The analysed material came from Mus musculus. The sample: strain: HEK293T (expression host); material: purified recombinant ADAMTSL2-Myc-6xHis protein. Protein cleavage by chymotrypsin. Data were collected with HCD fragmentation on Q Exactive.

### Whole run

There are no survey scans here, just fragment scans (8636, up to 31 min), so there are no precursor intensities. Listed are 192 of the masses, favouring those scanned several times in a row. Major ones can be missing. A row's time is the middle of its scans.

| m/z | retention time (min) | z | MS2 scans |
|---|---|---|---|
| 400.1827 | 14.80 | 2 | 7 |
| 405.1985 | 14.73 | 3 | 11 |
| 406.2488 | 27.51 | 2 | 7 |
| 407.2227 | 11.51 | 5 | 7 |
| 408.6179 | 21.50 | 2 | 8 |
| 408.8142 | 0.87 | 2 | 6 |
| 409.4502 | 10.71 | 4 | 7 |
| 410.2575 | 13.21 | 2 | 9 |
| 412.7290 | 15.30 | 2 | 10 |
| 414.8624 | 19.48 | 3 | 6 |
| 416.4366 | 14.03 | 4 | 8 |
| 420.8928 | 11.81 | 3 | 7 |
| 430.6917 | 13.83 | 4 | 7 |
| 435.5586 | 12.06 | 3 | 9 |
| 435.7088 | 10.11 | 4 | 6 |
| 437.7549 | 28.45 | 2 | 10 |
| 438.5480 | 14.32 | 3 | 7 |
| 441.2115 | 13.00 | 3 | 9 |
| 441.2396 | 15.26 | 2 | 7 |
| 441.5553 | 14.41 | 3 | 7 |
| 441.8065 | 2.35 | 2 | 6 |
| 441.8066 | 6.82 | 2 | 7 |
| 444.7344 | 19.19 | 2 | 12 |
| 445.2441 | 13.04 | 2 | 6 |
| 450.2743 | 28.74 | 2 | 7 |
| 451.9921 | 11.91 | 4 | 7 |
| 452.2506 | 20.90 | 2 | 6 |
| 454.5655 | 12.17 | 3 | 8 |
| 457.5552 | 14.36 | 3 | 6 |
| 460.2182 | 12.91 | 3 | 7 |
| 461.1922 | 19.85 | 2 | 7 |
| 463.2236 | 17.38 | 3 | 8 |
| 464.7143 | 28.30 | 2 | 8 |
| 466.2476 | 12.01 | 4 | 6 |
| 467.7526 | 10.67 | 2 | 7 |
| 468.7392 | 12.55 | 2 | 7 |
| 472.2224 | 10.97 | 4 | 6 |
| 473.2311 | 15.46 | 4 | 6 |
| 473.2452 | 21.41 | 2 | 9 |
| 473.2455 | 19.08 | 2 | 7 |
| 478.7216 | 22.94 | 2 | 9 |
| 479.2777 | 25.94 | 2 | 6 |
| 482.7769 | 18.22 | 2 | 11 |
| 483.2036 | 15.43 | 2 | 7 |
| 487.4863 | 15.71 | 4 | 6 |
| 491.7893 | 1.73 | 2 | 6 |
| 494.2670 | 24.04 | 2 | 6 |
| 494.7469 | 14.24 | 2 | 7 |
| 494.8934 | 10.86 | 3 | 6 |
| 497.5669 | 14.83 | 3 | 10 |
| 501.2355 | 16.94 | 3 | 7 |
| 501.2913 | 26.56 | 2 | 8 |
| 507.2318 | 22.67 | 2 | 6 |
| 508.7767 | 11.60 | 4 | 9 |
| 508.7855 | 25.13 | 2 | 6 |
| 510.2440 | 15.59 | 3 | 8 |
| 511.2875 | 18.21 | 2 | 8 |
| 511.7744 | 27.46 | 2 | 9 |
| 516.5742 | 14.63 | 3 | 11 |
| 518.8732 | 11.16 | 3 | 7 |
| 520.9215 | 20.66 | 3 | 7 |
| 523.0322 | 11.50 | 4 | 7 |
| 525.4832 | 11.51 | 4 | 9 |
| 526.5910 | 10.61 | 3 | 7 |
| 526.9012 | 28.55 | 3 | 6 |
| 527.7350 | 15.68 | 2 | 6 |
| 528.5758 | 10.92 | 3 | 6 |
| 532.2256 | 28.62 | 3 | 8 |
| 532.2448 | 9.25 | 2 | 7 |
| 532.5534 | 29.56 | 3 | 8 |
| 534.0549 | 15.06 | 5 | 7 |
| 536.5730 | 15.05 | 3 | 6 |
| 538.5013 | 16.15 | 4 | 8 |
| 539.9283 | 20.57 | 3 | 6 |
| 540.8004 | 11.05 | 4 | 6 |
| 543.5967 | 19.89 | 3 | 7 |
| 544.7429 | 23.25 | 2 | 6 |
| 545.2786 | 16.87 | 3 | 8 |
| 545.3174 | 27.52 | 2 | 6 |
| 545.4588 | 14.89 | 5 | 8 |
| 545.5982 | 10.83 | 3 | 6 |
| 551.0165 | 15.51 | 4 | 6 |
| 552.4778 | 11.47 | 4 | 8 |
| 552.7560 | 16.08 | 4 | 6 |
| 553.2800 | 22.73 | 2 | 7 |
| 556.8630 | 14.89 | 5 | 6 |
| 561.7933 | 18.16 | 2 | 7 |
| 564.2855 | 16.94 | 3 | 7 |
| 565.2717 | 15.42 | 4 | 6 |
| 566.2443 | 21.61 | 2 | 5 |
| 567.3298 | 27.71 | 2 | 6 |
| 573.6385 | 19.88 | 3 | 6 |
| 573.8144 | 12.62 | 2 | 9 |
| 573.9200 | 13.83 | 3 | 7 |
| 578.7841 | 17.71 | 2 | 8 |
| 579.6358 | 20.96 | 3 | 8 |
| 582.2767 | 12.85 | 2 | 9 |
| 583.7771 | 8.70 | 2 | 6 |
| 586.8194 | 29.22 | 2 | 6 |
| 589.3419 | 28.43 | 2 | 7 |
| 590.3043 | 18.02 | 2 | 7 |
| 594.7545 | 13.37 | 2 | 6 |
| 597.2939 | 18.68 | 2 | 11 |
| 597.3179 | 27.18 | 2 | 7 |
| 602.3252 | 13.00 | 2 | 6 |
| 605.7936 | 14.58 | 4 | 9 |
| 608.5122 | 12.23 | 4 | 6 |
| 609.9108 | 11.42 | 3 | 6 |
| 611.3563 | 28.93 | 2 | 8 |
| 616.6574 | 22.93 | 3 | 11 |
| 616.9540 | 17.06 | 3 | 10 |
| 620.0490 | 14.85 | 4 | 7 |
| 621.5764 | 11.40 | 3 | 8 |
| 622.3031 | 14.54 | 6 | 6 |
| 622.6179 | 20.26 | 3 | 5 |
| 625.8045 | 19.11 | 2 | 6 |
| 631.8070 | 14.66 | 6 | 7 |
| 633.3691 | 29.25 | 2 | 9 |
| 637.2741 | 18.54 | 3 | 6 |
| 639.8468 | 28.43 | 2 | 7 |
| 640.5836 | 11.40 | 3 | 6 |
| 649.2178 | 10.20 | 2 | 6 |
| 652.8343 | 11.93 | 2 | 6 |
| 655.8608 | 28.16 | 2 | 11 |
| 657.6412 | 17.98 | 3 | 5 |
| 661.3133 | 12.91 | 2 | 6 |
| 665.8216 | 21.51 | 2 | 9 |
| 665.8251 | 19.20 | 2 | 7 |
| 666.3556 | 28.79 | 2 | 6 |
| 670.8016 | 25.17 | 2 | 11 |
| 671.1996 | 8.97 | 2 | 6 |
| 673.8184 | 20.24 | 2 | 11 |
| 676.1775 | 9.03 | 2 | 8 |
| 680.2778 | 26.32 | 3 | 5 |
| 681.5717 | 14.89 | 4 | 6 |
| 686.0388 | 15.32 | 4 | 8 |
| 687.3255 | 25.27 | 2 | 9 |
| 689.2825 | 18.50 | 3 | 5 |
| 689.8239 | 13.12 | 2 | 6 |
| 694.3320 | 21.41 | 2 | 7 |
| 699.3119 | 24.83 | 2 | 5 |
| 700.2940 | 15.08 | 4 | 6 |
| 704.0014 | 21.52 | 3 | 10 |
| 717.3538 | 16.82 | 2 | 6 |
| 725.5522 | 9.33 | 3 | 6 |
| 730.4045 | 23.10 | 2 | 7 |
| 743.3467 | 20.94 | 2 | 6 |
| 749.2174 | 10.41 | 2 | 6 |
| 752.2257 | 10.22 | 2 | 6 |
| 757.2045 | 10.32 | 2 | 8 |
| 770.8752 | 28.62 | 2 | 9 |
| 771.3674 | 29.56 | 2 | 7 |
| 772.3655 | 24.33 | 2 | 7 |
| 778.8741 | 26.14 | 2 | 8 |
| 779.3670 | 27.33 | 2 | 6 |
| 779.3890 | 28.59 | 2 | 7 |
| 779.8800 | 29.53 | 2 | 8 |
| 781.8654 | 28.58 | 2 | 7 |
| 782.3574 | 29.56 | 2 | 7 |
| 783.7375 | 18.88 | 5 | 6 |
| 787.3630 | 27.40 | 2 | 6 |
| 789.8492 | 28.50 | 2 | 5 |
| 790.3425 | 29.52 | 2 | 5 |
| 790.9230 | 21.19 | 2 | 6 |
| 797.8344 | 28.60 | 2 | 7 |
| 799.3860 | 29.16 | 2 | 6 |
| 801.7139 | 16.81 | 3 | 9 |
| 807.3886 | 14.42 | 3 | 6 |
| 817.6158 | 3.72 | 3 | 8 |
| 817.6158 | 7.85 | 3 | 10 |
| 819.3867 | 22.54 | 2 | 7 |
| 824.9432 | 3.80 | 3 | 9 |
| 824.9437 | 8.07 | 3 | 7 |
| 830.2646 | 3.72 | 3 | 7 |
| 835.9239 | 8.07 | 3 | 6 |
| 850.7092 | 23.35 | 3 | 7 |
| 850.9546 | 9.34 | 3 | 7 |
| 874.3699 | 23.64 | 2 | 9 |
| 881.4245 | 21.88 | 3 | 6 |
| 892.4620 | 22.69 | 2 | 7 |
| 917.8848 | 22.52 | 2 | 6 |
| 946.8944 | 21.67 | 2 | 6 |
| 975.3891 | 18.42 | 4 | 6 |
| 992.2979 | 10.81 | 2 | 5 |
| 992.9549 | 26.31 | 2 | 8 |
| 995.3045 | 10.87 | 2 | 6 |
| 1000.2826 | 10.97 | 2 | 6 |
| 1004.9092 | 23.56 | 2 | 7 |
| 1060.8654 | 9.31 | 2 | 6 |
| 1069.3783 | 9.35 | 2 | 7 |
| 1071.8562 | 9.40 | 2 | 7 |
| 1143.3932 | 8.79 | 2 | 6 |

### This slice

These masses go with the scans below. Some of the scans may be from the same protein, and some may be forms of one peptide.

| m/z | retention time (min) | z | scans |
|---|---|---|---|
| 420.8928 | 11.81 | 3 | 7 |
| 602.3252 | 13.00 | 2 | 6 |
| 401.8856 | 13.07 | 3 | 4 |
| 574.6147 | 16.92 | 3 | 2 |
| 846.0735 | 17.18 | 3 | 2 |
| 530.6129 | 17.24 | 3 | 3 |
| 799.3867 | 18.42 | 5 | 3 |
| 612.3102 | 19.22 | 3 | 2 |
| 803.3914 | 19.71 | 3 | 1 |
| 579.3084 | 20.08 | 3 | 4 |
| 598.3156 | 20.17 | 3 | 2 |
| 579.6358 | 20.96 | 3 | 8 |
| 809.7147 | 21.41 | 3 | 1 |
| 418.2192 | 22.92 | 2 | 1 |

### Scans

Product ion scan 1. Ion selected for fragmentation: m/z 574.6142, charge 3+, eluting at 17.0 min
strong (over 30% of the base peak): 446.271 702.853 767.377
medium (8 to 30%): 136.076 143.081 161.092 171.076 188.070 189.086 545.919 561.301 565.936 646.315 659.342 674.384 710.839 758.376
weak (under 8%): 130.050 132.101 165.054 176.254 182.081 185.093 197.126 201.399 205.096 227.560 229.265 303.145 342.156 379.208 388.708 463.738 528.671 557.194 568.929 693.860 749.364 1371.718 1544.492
Rank 1: STESTERQELDSARL (prob. 99%)
From: ADAMTS-like protein 2 (Adamtsl2, Q7TSK7)
Peaks accounted for:
mz,ion
132.101,y1
446.271,y4
561.301,y5
674.384,y6
659.342,y11++
702.853,y12++
767.377,y13++
189.086,b2
693.860,y12-H2O++
758.376,y13-H2O++
171.076,b2-H2O
161.092,a2
568.929,prec-NH3+++

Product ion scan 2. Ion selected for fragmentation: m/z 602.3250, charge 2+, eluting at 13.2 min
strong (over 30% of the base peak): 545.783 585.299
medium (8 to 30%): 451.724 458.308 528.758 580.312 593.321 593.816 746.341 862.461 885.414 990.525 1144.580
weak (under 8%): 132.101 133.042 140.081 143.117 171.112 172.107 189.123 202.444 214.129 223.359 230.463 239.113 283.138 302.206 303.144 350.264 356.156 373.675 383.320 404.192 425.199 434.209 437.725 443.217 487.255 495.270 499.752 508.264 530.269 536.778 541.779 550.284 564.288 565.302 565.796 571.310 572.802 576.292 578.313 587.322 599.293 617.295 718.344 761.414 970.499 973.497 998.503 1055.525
Rank 1: (+57.02)-RQTSSERLGL (prob. 90%)
From: ADAMTS-like protein 2 (Adamtsl2, Q7TSK7)
Peaks accounted for:
mz,ion
132.101,y1
189.123,y2
302.206,y3
458.308,y4
761.414,y7
862.461,y8
990.525,y9
214.129,b1
530.269,b4
617.295,b5
746.341,b6
373.675,b6++
451.724,b7++
508.264,b8++
536.778,b9++
171.112,y2-H2O
973.497,y9-NH3
487.255,y9-NH3++
599.293,b5-H2O
885.414,b7-NH3
443.217,b7-NH3++
998.503,b8-NH3
499.752,b8-NH3++
1055.525,b9-NH3
718.344,a6
593.321,prec-H2O++
593.816,prec-NH3++

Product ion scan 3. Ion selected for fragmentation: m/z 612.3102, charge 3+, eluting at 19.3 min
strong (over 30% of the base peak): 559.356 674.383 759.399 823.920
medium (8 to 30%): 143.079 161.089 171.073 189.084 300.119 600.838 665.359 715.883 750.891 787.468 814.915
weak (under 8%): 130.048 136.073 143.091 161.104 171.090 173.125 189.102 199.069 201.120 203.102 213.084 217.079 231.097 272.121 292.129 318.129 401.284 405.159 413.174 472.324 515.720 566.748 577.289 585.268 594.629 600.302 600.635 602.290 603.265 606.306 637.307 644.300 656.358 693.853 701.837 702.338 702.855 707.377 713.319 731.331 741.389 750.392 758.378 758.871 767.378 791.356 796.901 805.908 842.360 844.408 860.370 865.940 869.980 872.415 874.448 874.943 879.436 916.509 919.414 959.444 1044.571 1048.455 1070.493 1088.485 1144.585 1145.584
Compared with scan 1, the neutral mass is about 113.09 Da heavier. Moved by the same mass, divided by the ion's charge: scan 1's y4 to 559.356 (y5 here), y5 to 674.383 (y6 here), y6 to 787.468 (y7 here), y11++ to 715.883 (y12++ here), y12++ to 759.399 (y13++ here).
Rank 1: STESTERQELDSARLL (prob. 99%)
From: ADAMTS-like protein 2 (Adamtsl2, Q7TSK7)
Peaks accounted for:
mz,ion
401.284,y3
472.324,y4
559.356,y5
674.383,y6
787.468,y7
916.509,y8
1044.571,y9
600.838,y10++
665.359,y11++
715.883,y12++
759.399,y13++
823.920,y14++
874.448,y15++
318.129,b3
405.159,b4
791.356,b7
919.414,b8
1048.455,b9
656.358,y11-H2O++
750.392,y13-H2O++
750.891,y13-NH3++
814.915,y14-H2O++
300.119,b3-H2O
515.720,b9-H2O++
606.306,prec-H2O+++
203.102,TE-CO internal
231.097,TE internal
874.943,y15++ M+1

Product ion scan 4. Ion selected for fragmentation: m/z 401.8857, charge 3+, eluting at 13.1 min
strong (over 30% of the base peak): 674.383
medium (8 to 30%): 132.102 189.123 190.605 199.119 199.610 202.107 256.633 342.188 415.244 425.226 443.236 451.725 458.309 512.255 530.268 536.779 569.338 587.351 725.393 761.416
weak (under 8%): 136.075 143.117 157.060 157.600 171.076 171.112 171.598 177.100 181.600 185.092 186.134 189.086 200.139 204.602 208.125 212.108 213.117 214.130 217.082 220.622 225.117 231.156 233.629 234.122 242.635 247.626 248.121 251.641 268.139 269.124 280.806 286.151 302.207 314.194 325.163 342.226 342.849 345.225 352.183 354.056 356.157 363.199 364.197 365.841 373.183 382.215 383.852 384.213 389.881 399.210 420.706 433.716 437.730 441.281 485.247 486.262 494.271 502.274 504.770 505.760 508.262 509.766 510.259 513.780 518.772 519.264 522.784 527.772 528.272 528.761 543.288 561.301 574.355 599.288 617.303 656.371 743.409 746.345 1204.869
Same neutral mass as scan 2, at another charge and at about the same time. The peaks in common include that scan's b7++, b8++, b9++, y1, y2, y3, y4 and y7.
Rank 1: (+57.02)-RQTSSERLGL (prob. 85%); alternatively anything else (prob. 15%)
From: ADAMTS-like protein 2 (Adamtsl2, Q7TSK7)
Peaks accounted for:
mz,ion
132.102,y1
189.123,y2
302.207,y3
458.309,y4
587.351,y5
674.383,y6
761.416,y7
214.130,b1
342.188,b2
171.598,b2++
443.236,b3
530.268,b4
617.303,b5
746.345,b6
451.725,b7++
508.262,b8++
536.779,b9++
171.112,y2-H2O
441.281,y4-NH3
569.338,y5-H2O
656.371,y6-H2O
743.409,y7-H2O
325.163,b2-NH3
425.226,b3-H2O
213.117,b3-H2O++
512.255,b4-H2O
256.633,b4-H2O++
599.288,b5-H2O
527.772,b9-H2O++
186.134,a1
314.194,a2
415.244,a3
502.274,a4
171.076,TS-H2O internal
189.086,TS internal
217.082,SE internal
268.139,ER-H2O internal
286.151,ER internal
373.183,SER internal
528.272,b9-H2O++ M+1

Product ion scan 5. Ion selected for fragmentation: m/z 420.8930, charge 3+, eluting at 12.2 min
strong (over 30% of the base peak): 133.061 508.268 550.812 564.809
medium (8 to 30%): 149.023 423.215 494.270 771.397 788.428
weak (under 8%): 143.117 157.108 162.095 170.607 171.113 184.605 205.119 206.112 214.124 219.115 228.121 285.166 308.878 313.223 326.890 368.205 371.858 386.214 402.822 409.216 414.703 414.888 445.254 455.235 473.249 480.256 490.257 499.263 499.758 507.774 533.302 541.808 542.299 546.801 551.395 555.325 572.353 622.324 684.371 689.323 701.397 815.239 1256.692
Rank 1: RQTSSERLGLN (prob. 99%)
From: ADAMTS-like protein 2 (Adamtsl2, Q7TSK7)
Peaks accounted for:
mz,ion
133.061,y1
572.353,y5
701.397,y6
788.428,y7
285.166,b2
386.214,b3
473.249,b4
689.323,b6
423.215,b7++
508.268,b9++
564.809,b10++
555.325,y5-NH3
684.371,y6-NH3
771.397,y7-NH3
368.205,b3-H2O
184.605,b3-H2O++
455.235,b4-H2O
228.121,b4-H2O++
414.703,b7-NH3++
499.263,b9-H2O++
499.758,b9-NH3++
445.254,a4
414.888,prec-H2O+++
143.117,LG-CO internal
171.113,LG internal

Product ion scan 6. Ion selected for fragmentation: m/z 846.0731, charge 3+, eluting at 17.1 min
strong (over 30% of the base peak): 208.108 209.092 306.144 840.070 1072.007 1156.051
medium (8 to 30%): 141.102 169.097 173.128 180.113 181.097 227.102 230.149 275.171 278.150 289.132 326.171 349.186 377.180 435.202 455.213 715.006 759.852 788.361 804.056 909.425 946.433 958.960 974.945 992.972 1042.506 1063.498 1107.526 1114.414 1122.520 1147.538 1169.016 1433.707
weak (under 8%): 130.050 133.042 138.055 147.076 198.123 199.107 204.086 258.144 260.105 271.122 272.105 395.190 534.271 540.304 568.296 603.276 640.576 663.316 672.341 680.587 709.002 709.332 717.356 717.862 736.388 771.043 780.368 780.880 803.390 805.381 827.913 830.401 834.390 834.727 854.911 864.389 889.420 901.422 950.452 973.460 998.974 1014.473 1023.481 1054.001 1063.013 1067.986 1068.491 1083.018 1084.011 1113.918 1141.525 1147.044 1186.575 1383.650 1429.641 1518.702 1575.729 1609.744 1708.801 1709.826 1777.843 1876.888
Rank 1: QPPAPEVELGPSRGQESNEVC(+57.02)KQ (prob. 99%)
From: ADAMTS-like protein 2 (Adamtsl2, Q7TSK7)
Peaks accounted for:
mz,ion
147.076,y1
275.171,y2
435.202,y3
534.271,y4
663.316,y5
864.389,y7
1518.702,y13
759.852,y13++
1575.729,y14
788.361,y14++
909.425,y16++
958.960,y17++
1023.481,y18++
1072.007,y19++
1107.526,y20++
1156.051,y21++
803.390,y22+++
130.050,y1-NH3
258.144,y2-NH3
950.452,y17-NH3++
1014.473,y18-H2O++
1063.498,y19-NH3++
1147.044,y21-H2O++
1147.538,y21-NH3++
208.108,b2-H2O
209.092,b2-NH3
306.144,b3-NH3
377.180,b4-NH3
603.276,b6-NH3
830.401,b8-H2O
827.913,b16-H2O++
992.972,b19-H2O++
1042.506,b20-H2O++
1122.520,b21-H2O++
1186.575,b22-H2O++
198.123,a2
840.070,prec-H2O+++
141.102,PA-CO internal
169.097,PA internal
199.107,PE-CO internal
227.102,PE internal
260.105,VC(+57.02) internal
289.132,C(+57.02)K internal
326.171,PEV internal
395.190,PAPE internal
455.213,PEVE internal
568.296,PEVEL internal
133.042,immonium C(cam)

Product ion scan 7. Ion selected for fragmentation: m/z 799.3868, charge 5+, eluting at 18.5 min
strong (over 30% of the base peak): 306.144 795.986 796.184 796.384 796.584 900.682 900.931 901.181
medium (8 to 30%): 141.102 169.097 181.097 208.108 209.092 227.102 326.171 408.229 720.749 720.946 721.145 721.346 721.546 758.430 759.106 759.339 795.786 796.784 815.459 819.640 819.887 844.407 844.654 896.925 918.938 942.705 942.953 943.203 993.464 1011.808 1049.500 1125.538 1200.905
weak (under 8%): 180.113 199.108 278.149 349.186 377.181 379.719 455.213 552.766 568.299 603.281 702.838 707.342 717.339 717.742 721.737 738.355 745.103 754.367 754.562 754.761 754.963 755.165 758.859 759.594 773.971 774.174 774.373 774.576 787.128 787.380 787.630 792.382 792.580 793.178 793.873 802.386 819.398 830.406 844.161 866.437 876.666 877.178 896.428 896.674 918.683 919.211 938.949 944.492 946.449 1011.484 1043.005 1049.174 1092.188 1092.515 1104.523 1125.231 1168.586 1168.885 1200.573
Rank 1: QPPAPEVELGPSRGQESNEVC(+57.02)KQASGGVC(+57.02)EGPPRGKGF (prob. 90%)
From: ADAMTS-like protein 2 (Adamtsl2, Q7TSK7)
Peaks accounted for:
mz,ion
408.229,y4
758.430,y7
379.719,y7++
815.459,y8
944.492,y9
1104.523,y10
552.766,y10++
702.838,y14++
738.355,y15++
802.386,y16++
866.437,y17++
946.449,y18++
707.342,y20+++
774.373,y22+++
1011.484,y29+++
1049.174,y30+++
1092.188,y31+++
1200.573,y34+++
754.367,y36^5
793.873,y16-NH3++
208.108,b2-H2O
209.092,b2-NH3
306.144,b3-NH3
377.181,b4-NH3
603.281,b6-NH3
830.406,b8-H2O
993.464,b19-NH3++
1043.005,b20-NH3++
795.786,prec-H2O^5
795.986,prec-NH3^5
326.171,PEV internal
455.213,PEVE internal
568.299,PEVEL internal
754.562,y36^5 M+1
754.761,y36^5 M+2
754.963,y36^5 M+3
796.184,prec-NH3^5 M+1
796.384,prec-NH3^5 M+2
796.584,prec-NH3^5 M+3
1049.500,y30+++ M+1
1092.515,y31+++ M+1
1200.905,y34+++ M+1

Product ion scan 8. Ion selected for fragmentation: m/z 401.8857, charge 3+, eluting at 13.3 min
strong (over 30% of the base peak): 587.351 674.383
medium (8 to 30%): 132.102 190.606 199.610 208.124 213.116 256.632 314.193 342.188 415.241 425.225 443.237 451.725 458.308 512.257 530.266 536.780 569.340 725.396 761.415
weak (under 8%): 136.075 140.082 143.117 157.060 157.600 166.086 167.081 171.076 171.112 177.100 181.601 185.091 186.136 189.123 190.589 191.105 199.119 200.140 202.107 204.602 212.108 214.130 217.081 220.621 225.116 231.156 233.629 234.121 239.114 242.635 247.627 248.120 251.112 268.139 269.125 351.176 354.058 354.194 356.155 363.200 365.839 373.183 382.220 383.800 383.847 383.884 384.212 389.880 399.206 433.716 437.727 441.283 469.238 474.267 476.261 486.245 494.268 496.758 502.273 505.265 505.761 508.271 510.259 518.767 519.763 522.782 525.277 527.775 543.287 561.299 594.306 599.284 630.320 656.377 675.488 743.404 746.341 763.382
The same precursor as scan 4 and at about the same time. The peaks in common include scan 4's b8++, b9++, y1, y2, y4, y5, y6 and y7.
Rank 1: (+57.02)-RQTSSERLGL (prob. 80%); alternatively anything else (prob. 20%)
From: ADAMTS-like protein 2 (Adamtsl2, Q7TSK7), if the peptide is right
Peaks accounted for:
mz,ion
132.102,y1
189.123,y2
458.308,y4
587.351,y5
674.383,y6
761.415,y7
214.130,b1
342.188,b2
443.237,b3
530.266,b4
746.341,b6
451.725,b7++
508.271,b8++
536.780,b9++
171.112,y2-H2O
441.283,y4-NH3
569.340,y5-H2O
656.377,y6-H2O
743.404,y7-H2O
425.225,b3-H2O
213.116,b3-H2O++
512.257,b4-H2O
256.632,b4-H2O++
599.284,b5-H2O
527.775,b9-H2O++
186.136,a1
314.193,a2
415.241,a3
502.273,a4
217.081,SE internal
373.183,SER internal

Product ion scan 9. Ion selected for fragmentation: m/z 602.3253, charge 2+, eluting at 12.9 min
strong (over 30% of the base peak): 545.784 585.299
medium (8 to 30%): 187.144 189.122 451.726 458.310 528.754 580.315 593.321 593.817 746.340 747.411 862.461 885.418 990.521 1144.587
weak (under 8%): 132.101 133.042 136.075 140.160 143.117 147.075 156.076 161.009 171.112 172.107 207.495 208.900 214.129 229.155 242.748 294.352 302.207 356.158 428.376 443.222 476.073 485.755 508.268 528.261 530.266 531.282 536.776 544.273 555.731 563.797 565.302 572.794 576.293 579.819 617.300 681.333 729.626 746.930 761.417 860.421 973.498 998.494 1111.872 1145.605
The same precursor as scan 2 and at about the same time. Shared peaks include scan 2's b9++, y1, y2, y3, y4, y7, y8 and y9.
Rank 1: (+57.02)-RQTSSERLGL (prob. 90%)
From: ADAMTS-like protein 2 (Adamtsl2, Q7TSK7)
Peaks accounted for:
mz,ion
132.101,y1
189.122,y2
302.207,y3
458.310,y4
761.417,y7
862.461,y8
990.521,y9
214.129,b1
530.266,b4
617.300,b5
746.340,b6
451.726,b7++
508.268,b8++
536.776,b9++
171.112,y2-H2O
973.498,y9-NH3
885.418,b7-NH3
998.494,b8-NH3
528.261,b9-NH3++
593.321,prec-H2O++
593.817,prec-NH3++

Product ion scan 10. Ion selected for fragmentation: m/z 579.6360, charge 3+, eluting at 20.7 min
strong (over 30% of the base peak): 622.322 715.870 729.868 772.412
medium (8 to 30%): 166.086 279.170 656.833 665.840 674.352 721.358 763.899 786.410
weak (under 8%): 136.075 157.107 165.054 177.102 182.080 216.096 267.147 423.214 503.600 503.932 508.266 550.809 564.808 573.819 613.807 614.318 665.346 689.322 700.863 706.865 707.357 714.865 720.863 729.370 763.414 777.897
Compared with scan 5, this peptide measures about 476.23 Da heavier. Shared peaks include that scan's b6, b7++, b9++ and b10++.
Rank 1: RQTSSERLGLN(+0.98)SQLF (prob. 98%)
From: ADAMTS-like protein 2 (Adamtsl2, Q7TSK7)
Peaks accounted for:
mz,ion
166.086,y1
279.170,y2
689.322,b6
423.214,b7++
508.266,b9++
564.808,b10++
622.322,b11++
665.840,b12++
729.868,b13++
786.410,b14++
613.807,b11-NH3++
656.833,b12-H2O++
720.863,b13-H2O++
721.358,b13-NH3++
777.897,b14-NH3++
216.096,SQ internal

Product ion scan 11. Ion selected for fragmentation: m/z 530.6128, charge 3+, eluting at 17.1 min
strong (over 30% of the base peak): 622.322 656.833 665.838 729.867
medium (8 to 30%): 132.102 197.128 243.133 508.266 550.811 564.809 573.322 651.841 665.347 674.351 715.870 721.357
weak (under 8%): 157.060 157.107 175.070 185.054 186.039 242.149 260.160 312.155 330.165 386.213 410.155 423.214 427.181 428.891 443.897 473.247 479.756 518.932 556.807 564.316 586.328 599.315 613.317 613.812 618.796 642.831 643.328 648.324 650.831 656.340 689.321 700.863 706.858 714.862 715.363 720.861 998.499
Compared with scan 10, this peptide measures about 147.07 Da lighter. Shared peaks include that scan's b6, b7++, b9++, b10++, b11++, b12++ and b13++. Shifted by that mass: that scan's y2 to 132.102 (y1 here).
Rank 1: RQTSSERLGLN(+0.98)SQL (prob. 99%)
From: ADAMTS-like protein 2 (Adamtsl2, Q7TSK7)
Peaks accounted for:
mz,ion
132.102,y1
260.160,y2
386.213,b3
473.247,b4
689.321,b6
423.214,b7++
479.756,b8++
508.266,b9++
564.809,b10++
622.322,b11++
665.838,b12++
729.867,b13++
242.149,y2-H2O
243.133,y2-NH3
330.165,y3-NH3
998.499,b9-NH3
613.317,b11-H2O++
613.812,b11-NH3++
656.833,b12-H2O++
720.861,b13-H2O++
721.357,b13-NH3++
157.060,SS-H2O internal
175.070,SS internal

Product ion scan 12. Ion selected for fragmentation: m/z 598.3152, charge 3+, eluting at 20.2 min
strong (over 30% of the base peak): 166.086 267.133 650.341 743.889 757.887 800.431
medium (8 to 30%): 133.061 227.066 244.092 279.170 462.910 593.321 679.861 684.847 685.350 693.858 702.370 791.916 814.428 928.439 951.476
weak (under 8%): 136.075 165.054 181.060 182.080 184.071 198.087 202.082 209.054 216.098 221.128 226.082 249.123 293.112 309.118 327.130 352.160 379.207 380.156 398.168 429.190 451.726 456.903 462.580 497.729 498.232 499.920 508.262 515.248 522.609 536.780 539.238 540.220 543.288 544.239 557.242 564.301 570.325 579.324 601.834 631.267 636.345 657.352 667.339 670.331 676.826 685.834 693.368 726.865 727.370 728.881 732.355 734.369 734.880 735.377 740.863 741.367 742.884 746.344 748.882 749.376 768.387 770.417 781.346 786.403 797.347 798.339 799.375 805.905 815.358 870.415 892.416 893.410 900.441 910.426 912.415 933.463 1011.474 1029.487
Relative to scan 10, the neutral mass is about 56.04 Da heavier. Recurring here: scan 10's y1 and y2. Shifted by that mass, divided by the ion's charge: that scan's b11++ to 650.341, b12++ to 693.858, b13++ to 757.887, b14++ to 814.428.
Rank 1: (+57.02)-RQTSSERLGLNSQLF (prob. 60%); alternatively RQTSSE(+57.02)RLGLNSQLF (prob. 5%); alternatively anything else (prob. 35%)
The site of the modification is ambiguous.
From: ADAMTS-like protein 2 (Adamtsl2, Q7TSK7), if the peptide is right
Peaks accounted for under the best match:
mz,ion
166.086,y1
279.170,y2
746.344,b6
451.726,b7++
508.262,b8++
536.780,b9++
593.321,b10++
650.341,b11++
693.858,b12++
757.887,b13++
814.428,b14++
667.339,y12-NH3++
684.847,b12-H2O++
685.350,b12-NH3++
748.882,b13-H2O++
749.376,b13-NH3++
184.071,NS-H2O internal
198.087,SQ-H2O internal
202.082,NS internal
216.098,SQ internal

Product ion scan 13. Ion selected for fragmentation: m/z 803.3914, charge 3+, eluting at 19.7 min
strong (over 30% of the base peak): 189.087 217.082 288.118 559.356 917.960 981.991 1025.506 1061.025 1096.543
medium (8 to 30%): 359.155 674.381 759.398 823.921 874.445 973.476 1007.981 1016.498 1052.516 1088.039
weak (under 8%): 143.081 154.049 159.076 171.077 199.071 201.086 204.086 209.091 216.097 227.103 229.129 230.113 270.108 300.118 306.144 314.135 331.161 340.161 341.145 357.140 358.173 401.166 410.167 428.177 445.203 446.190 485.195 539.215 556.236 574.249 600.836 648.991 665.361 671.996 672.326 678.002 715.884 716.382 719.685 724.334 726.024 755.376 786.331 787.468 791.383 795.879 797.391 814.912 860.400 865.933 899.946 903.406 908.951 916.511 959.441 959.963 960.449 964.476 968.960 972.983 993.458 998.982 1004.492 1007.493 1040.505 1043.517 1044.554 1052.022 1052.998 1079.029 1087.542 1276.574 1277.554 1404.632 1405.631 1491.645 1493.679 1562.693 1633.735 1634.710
Against scan 3, this peptide measures about 573.24 Da heavier. Shared peaks include that scan's y7, y8, y10++, y11++, y12++, y13++, y14++ and y15++.
Rank 1: SEAASQSTESTERQELDSARLL (prob. 99%)
From: ADAMTS-like protein 2 (Adamtsl2, Q7TSK7)
Peaks accounted for:
mz,ion
559.356,y5
674.381,y6
787.468,y7
916.511,y8
600.836,y10++
665.361,y11++
715.884,y12++
759.398,y13++
823.921,y14++
874.445,y15++
917.960,y16++
981.991,y17++
1025.506,y18++
1061.025,y19++
1096.543,y20++
217.082,b2
288.118,b3
359.155,b4
446.190,b5
574.249,b6
814.912,y14-H2O++
865.933,y15-NH3++
908.951,y16-H2O++
972.983,y17-H2O++
973.476,y17-NH3++
1016.498,y18-H2O++
1052.022,y19-H2O++
1052.516,y19-NH3++
1087.542,y20-H2O++
1088.039,y20-NH3++
199.071,b2-H2O
270.108,b3-H2O
341.145,b4-H2O
428.177,b5-H2O
556.236,b6-H2O
189.087,a2
331.161,a4
797.391,prec-H2O+++
143.081,AA internal
159.076,AS internal
201.086,EA internal
216.097,SQ internal
230.113,AAS internal
358.173,AASQ internal
716.382,y12++ M+1

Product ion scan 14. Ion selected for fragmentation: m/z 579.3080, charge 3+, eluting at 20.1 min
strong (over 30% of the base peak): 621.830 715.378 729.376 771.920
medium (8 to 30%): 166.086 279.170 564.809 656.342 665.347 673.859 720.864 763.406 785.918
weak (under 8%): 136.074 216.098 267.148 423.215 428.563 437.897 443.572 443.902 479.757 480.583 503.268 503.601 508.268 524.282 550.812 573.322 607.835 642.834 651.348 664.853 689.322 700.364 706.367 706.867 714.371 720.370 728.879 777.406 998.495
Compared with scan 10, this peptide measures about 0.98 Da lighter. Recurring here: scan 10's b6, b7++, b9++, b10++, y1 and y2. Shifted by that mass, divided by the ion's charge: that scan's b11++ to 621.830, b12++ to 665.347, b13++ to 729.376, b14++ to 785.918.
Rank 1: RQTSSERLGLNSQLF (prob. 99%)
From: ADAMTS-like protein 2 (Adamtsl2, Q7TSK7)
Peaks accounted for:
mz,ion
166.086,y1
279.170,y2
689.322,b6
423.215,b7++
479.757,b8++
508.268,b9++
564.809,b10++
621.830,b11++
665.347,b12++
729.376,b13++
785.918,b14++
998.495,b9-NH3
656.342,b12-H2O++
720.370,b13-H2O++
720.864,b13-NH3++
777.406,b14-NH3++
216.098,SQ internal

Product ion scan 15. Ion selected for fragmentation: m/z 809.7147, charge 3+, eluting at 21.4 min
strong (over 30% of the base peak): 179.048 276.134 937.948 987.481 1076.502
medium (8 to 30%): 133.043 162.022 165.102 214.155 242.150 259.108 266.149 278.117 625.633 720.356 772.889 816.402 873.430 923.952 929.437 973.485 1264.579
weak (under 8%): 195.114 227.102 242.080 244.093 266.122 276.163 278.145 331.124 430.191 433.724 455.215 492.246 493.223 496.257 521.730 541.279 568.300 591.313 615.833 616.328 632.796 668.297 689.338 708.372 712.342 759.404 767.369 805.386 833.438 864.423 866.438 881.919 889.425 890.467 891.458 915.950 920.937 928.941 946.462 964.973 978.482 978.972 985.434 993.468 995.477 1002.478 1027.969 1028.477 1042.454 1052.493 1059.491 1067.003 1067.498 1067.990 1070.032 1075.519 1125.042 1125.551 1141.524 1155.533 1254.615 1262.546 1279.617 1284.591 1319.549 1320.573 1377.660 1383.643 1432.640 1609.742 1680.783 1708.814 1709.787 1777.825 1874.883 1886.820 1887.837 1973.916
Rank 1: FQPPAPEVELGPSRGQESNEVC(+57.02) (prob. 90%)
From: ADAMTS-like protein 2 (Adamtsl2, Q7TSK7)
Peaks accounted for:
mz,ion
179.048,y1
278.117,y2
1262.546,y11
1319.549,y12
1432.640,y13
1886.820,y17
1027.969,y19++
1076.502,y20++
276.134,b2
541.279,b5
767.369,b7
866.438,b8
995.477,b9
1075.519,b20++
1125.042,b21++
1067.498,y20-H2O++
1067.990,y20-NH3++
259.108,b2-NH3
772.889,b15-H2O++
1002.478,b19-NH3++
1067.003,b20-NH3++
266.149,PPA internal
331.124,ESN internal
430.191,SNEV internal
455.215,PEVE internal
492.246,PPAPE internal
568.300,PEVEL internal
591.313,PPAPEV internal
133.043,immonium C(cam)
1028.477,y19++ M+1
1125.551,b21++ M+1
1887.837,y17 M+1

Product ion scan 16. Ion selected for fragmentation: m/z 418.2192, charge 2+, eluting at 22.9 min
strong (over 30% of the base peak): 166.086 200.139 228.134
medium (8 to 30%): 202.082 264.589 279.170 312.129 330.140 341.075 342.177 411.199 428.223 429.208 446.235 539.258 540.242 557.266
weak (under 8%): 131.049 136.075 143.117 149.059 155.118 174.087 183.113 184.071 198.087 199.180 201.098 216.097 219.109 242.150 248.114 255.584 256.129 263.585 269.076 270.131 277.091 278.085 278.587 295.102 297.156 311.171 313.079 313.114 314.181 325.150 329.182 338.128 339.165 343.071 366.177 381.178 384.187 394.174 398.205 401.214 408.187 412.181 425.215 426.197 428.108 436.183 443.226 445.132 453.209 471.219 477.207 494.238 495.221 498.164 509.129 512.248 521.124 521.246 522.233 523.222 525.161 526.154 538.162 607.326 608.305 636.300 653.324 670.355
Rank 1: (+57.02)-GLNSQLF (prob. 70%); alternatively anything else (prob. 30%)
From: ADAMTS-like protein 2 (Adamtsl2, Q7TSK7), if the peptide is right
Peaks accounted for:
mz,ion
166.086,y1
279.170,y2
608.305,y5
228.134,b2
342.177,b3
429.208,b4
557.266,b5
670.355,b6
325.150,b3-NH3
411.199,b4-H2O
412.181,b4-NH3
539.258,b5-H2O
540.242,b5-NH3
653.324,b6-NH3
200.139,a2
314.181,a3
401.214,a4
174.087,NS-CO internal
184.071,NS-H2O internal
198.087,SQ-H2O internal
202.082,NS internal
216.097,SQ internal
242.150,QL internal
311.171,SQL-H2O internal
312.129,NSQ-H2O internal
329.182,SQL internal
330.140,NSQ internal
443.226,LNSQ internal

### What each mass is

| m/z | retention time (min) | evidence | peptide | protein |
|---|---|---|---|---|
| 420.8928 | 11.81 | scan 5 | RQTSSERLGLN | Adamtsl2 |
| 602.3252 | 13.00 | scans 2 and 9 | (+57.02)-RQTSSERLGL | Adamtsl2 |
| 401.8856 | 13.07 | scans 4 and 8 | (+57.02)-RQTSSERLGL | Adamtsl2 |
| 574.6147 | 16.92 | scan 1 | STESTERQELDSARL | Adamtsl2 |
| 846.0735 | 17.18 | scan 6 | QPPAPEVELGPSRGQESNEVC(+57.02)KQ | Adamtsl2 |
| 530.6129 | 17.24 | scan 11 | RQTSSERLGLN(+0.98)SQL | Adamtsl2 |
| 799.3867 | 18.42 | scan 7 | QPPAPEVELGPSRGQESNEVC(+57.02)KQASGGVC(+57.02)EGPPRGKGF | Adamtsl2 |
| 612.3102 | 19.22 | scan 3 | STESTERQELDSARLL | Adamtsl2 |
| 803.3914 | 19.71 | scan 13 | SEAASQSTESTERQELDSARLL | Adamtsl2 |
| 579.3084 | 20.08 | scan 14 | RQTSSERLGLNSQLF | Adamtsl2 |
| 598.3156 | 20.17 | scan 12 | (+57.02)-RQTSSERLGLNSQLF (uncertain) | Adamtsl2, if the peptide is right |
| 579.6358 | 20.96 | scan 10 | RQTSSERLGLN(+0.98)SQLF | Adamtsl2 |
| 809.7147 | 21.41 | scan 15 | FQPPAPEVELGPSRGQESNEVC(+57.02) | Adamtsl2 |
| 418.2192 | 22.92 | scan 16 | (+57.02)-GLNSQLF (uncertain) | Adamtsl2, if the peptide is right |

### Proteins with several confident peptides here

- Scans 1, 2, 3, 4, 5, 6, 7, 9, 10, 11, 13, 14 and 15: 10 peptides of ADAMTS-like protein 2 (Adamtsl2, Q7TSK7). These scans cover residues 347-368 and 379-431 of its 957 residues. Scans 8, 12 and 16 may belong here too.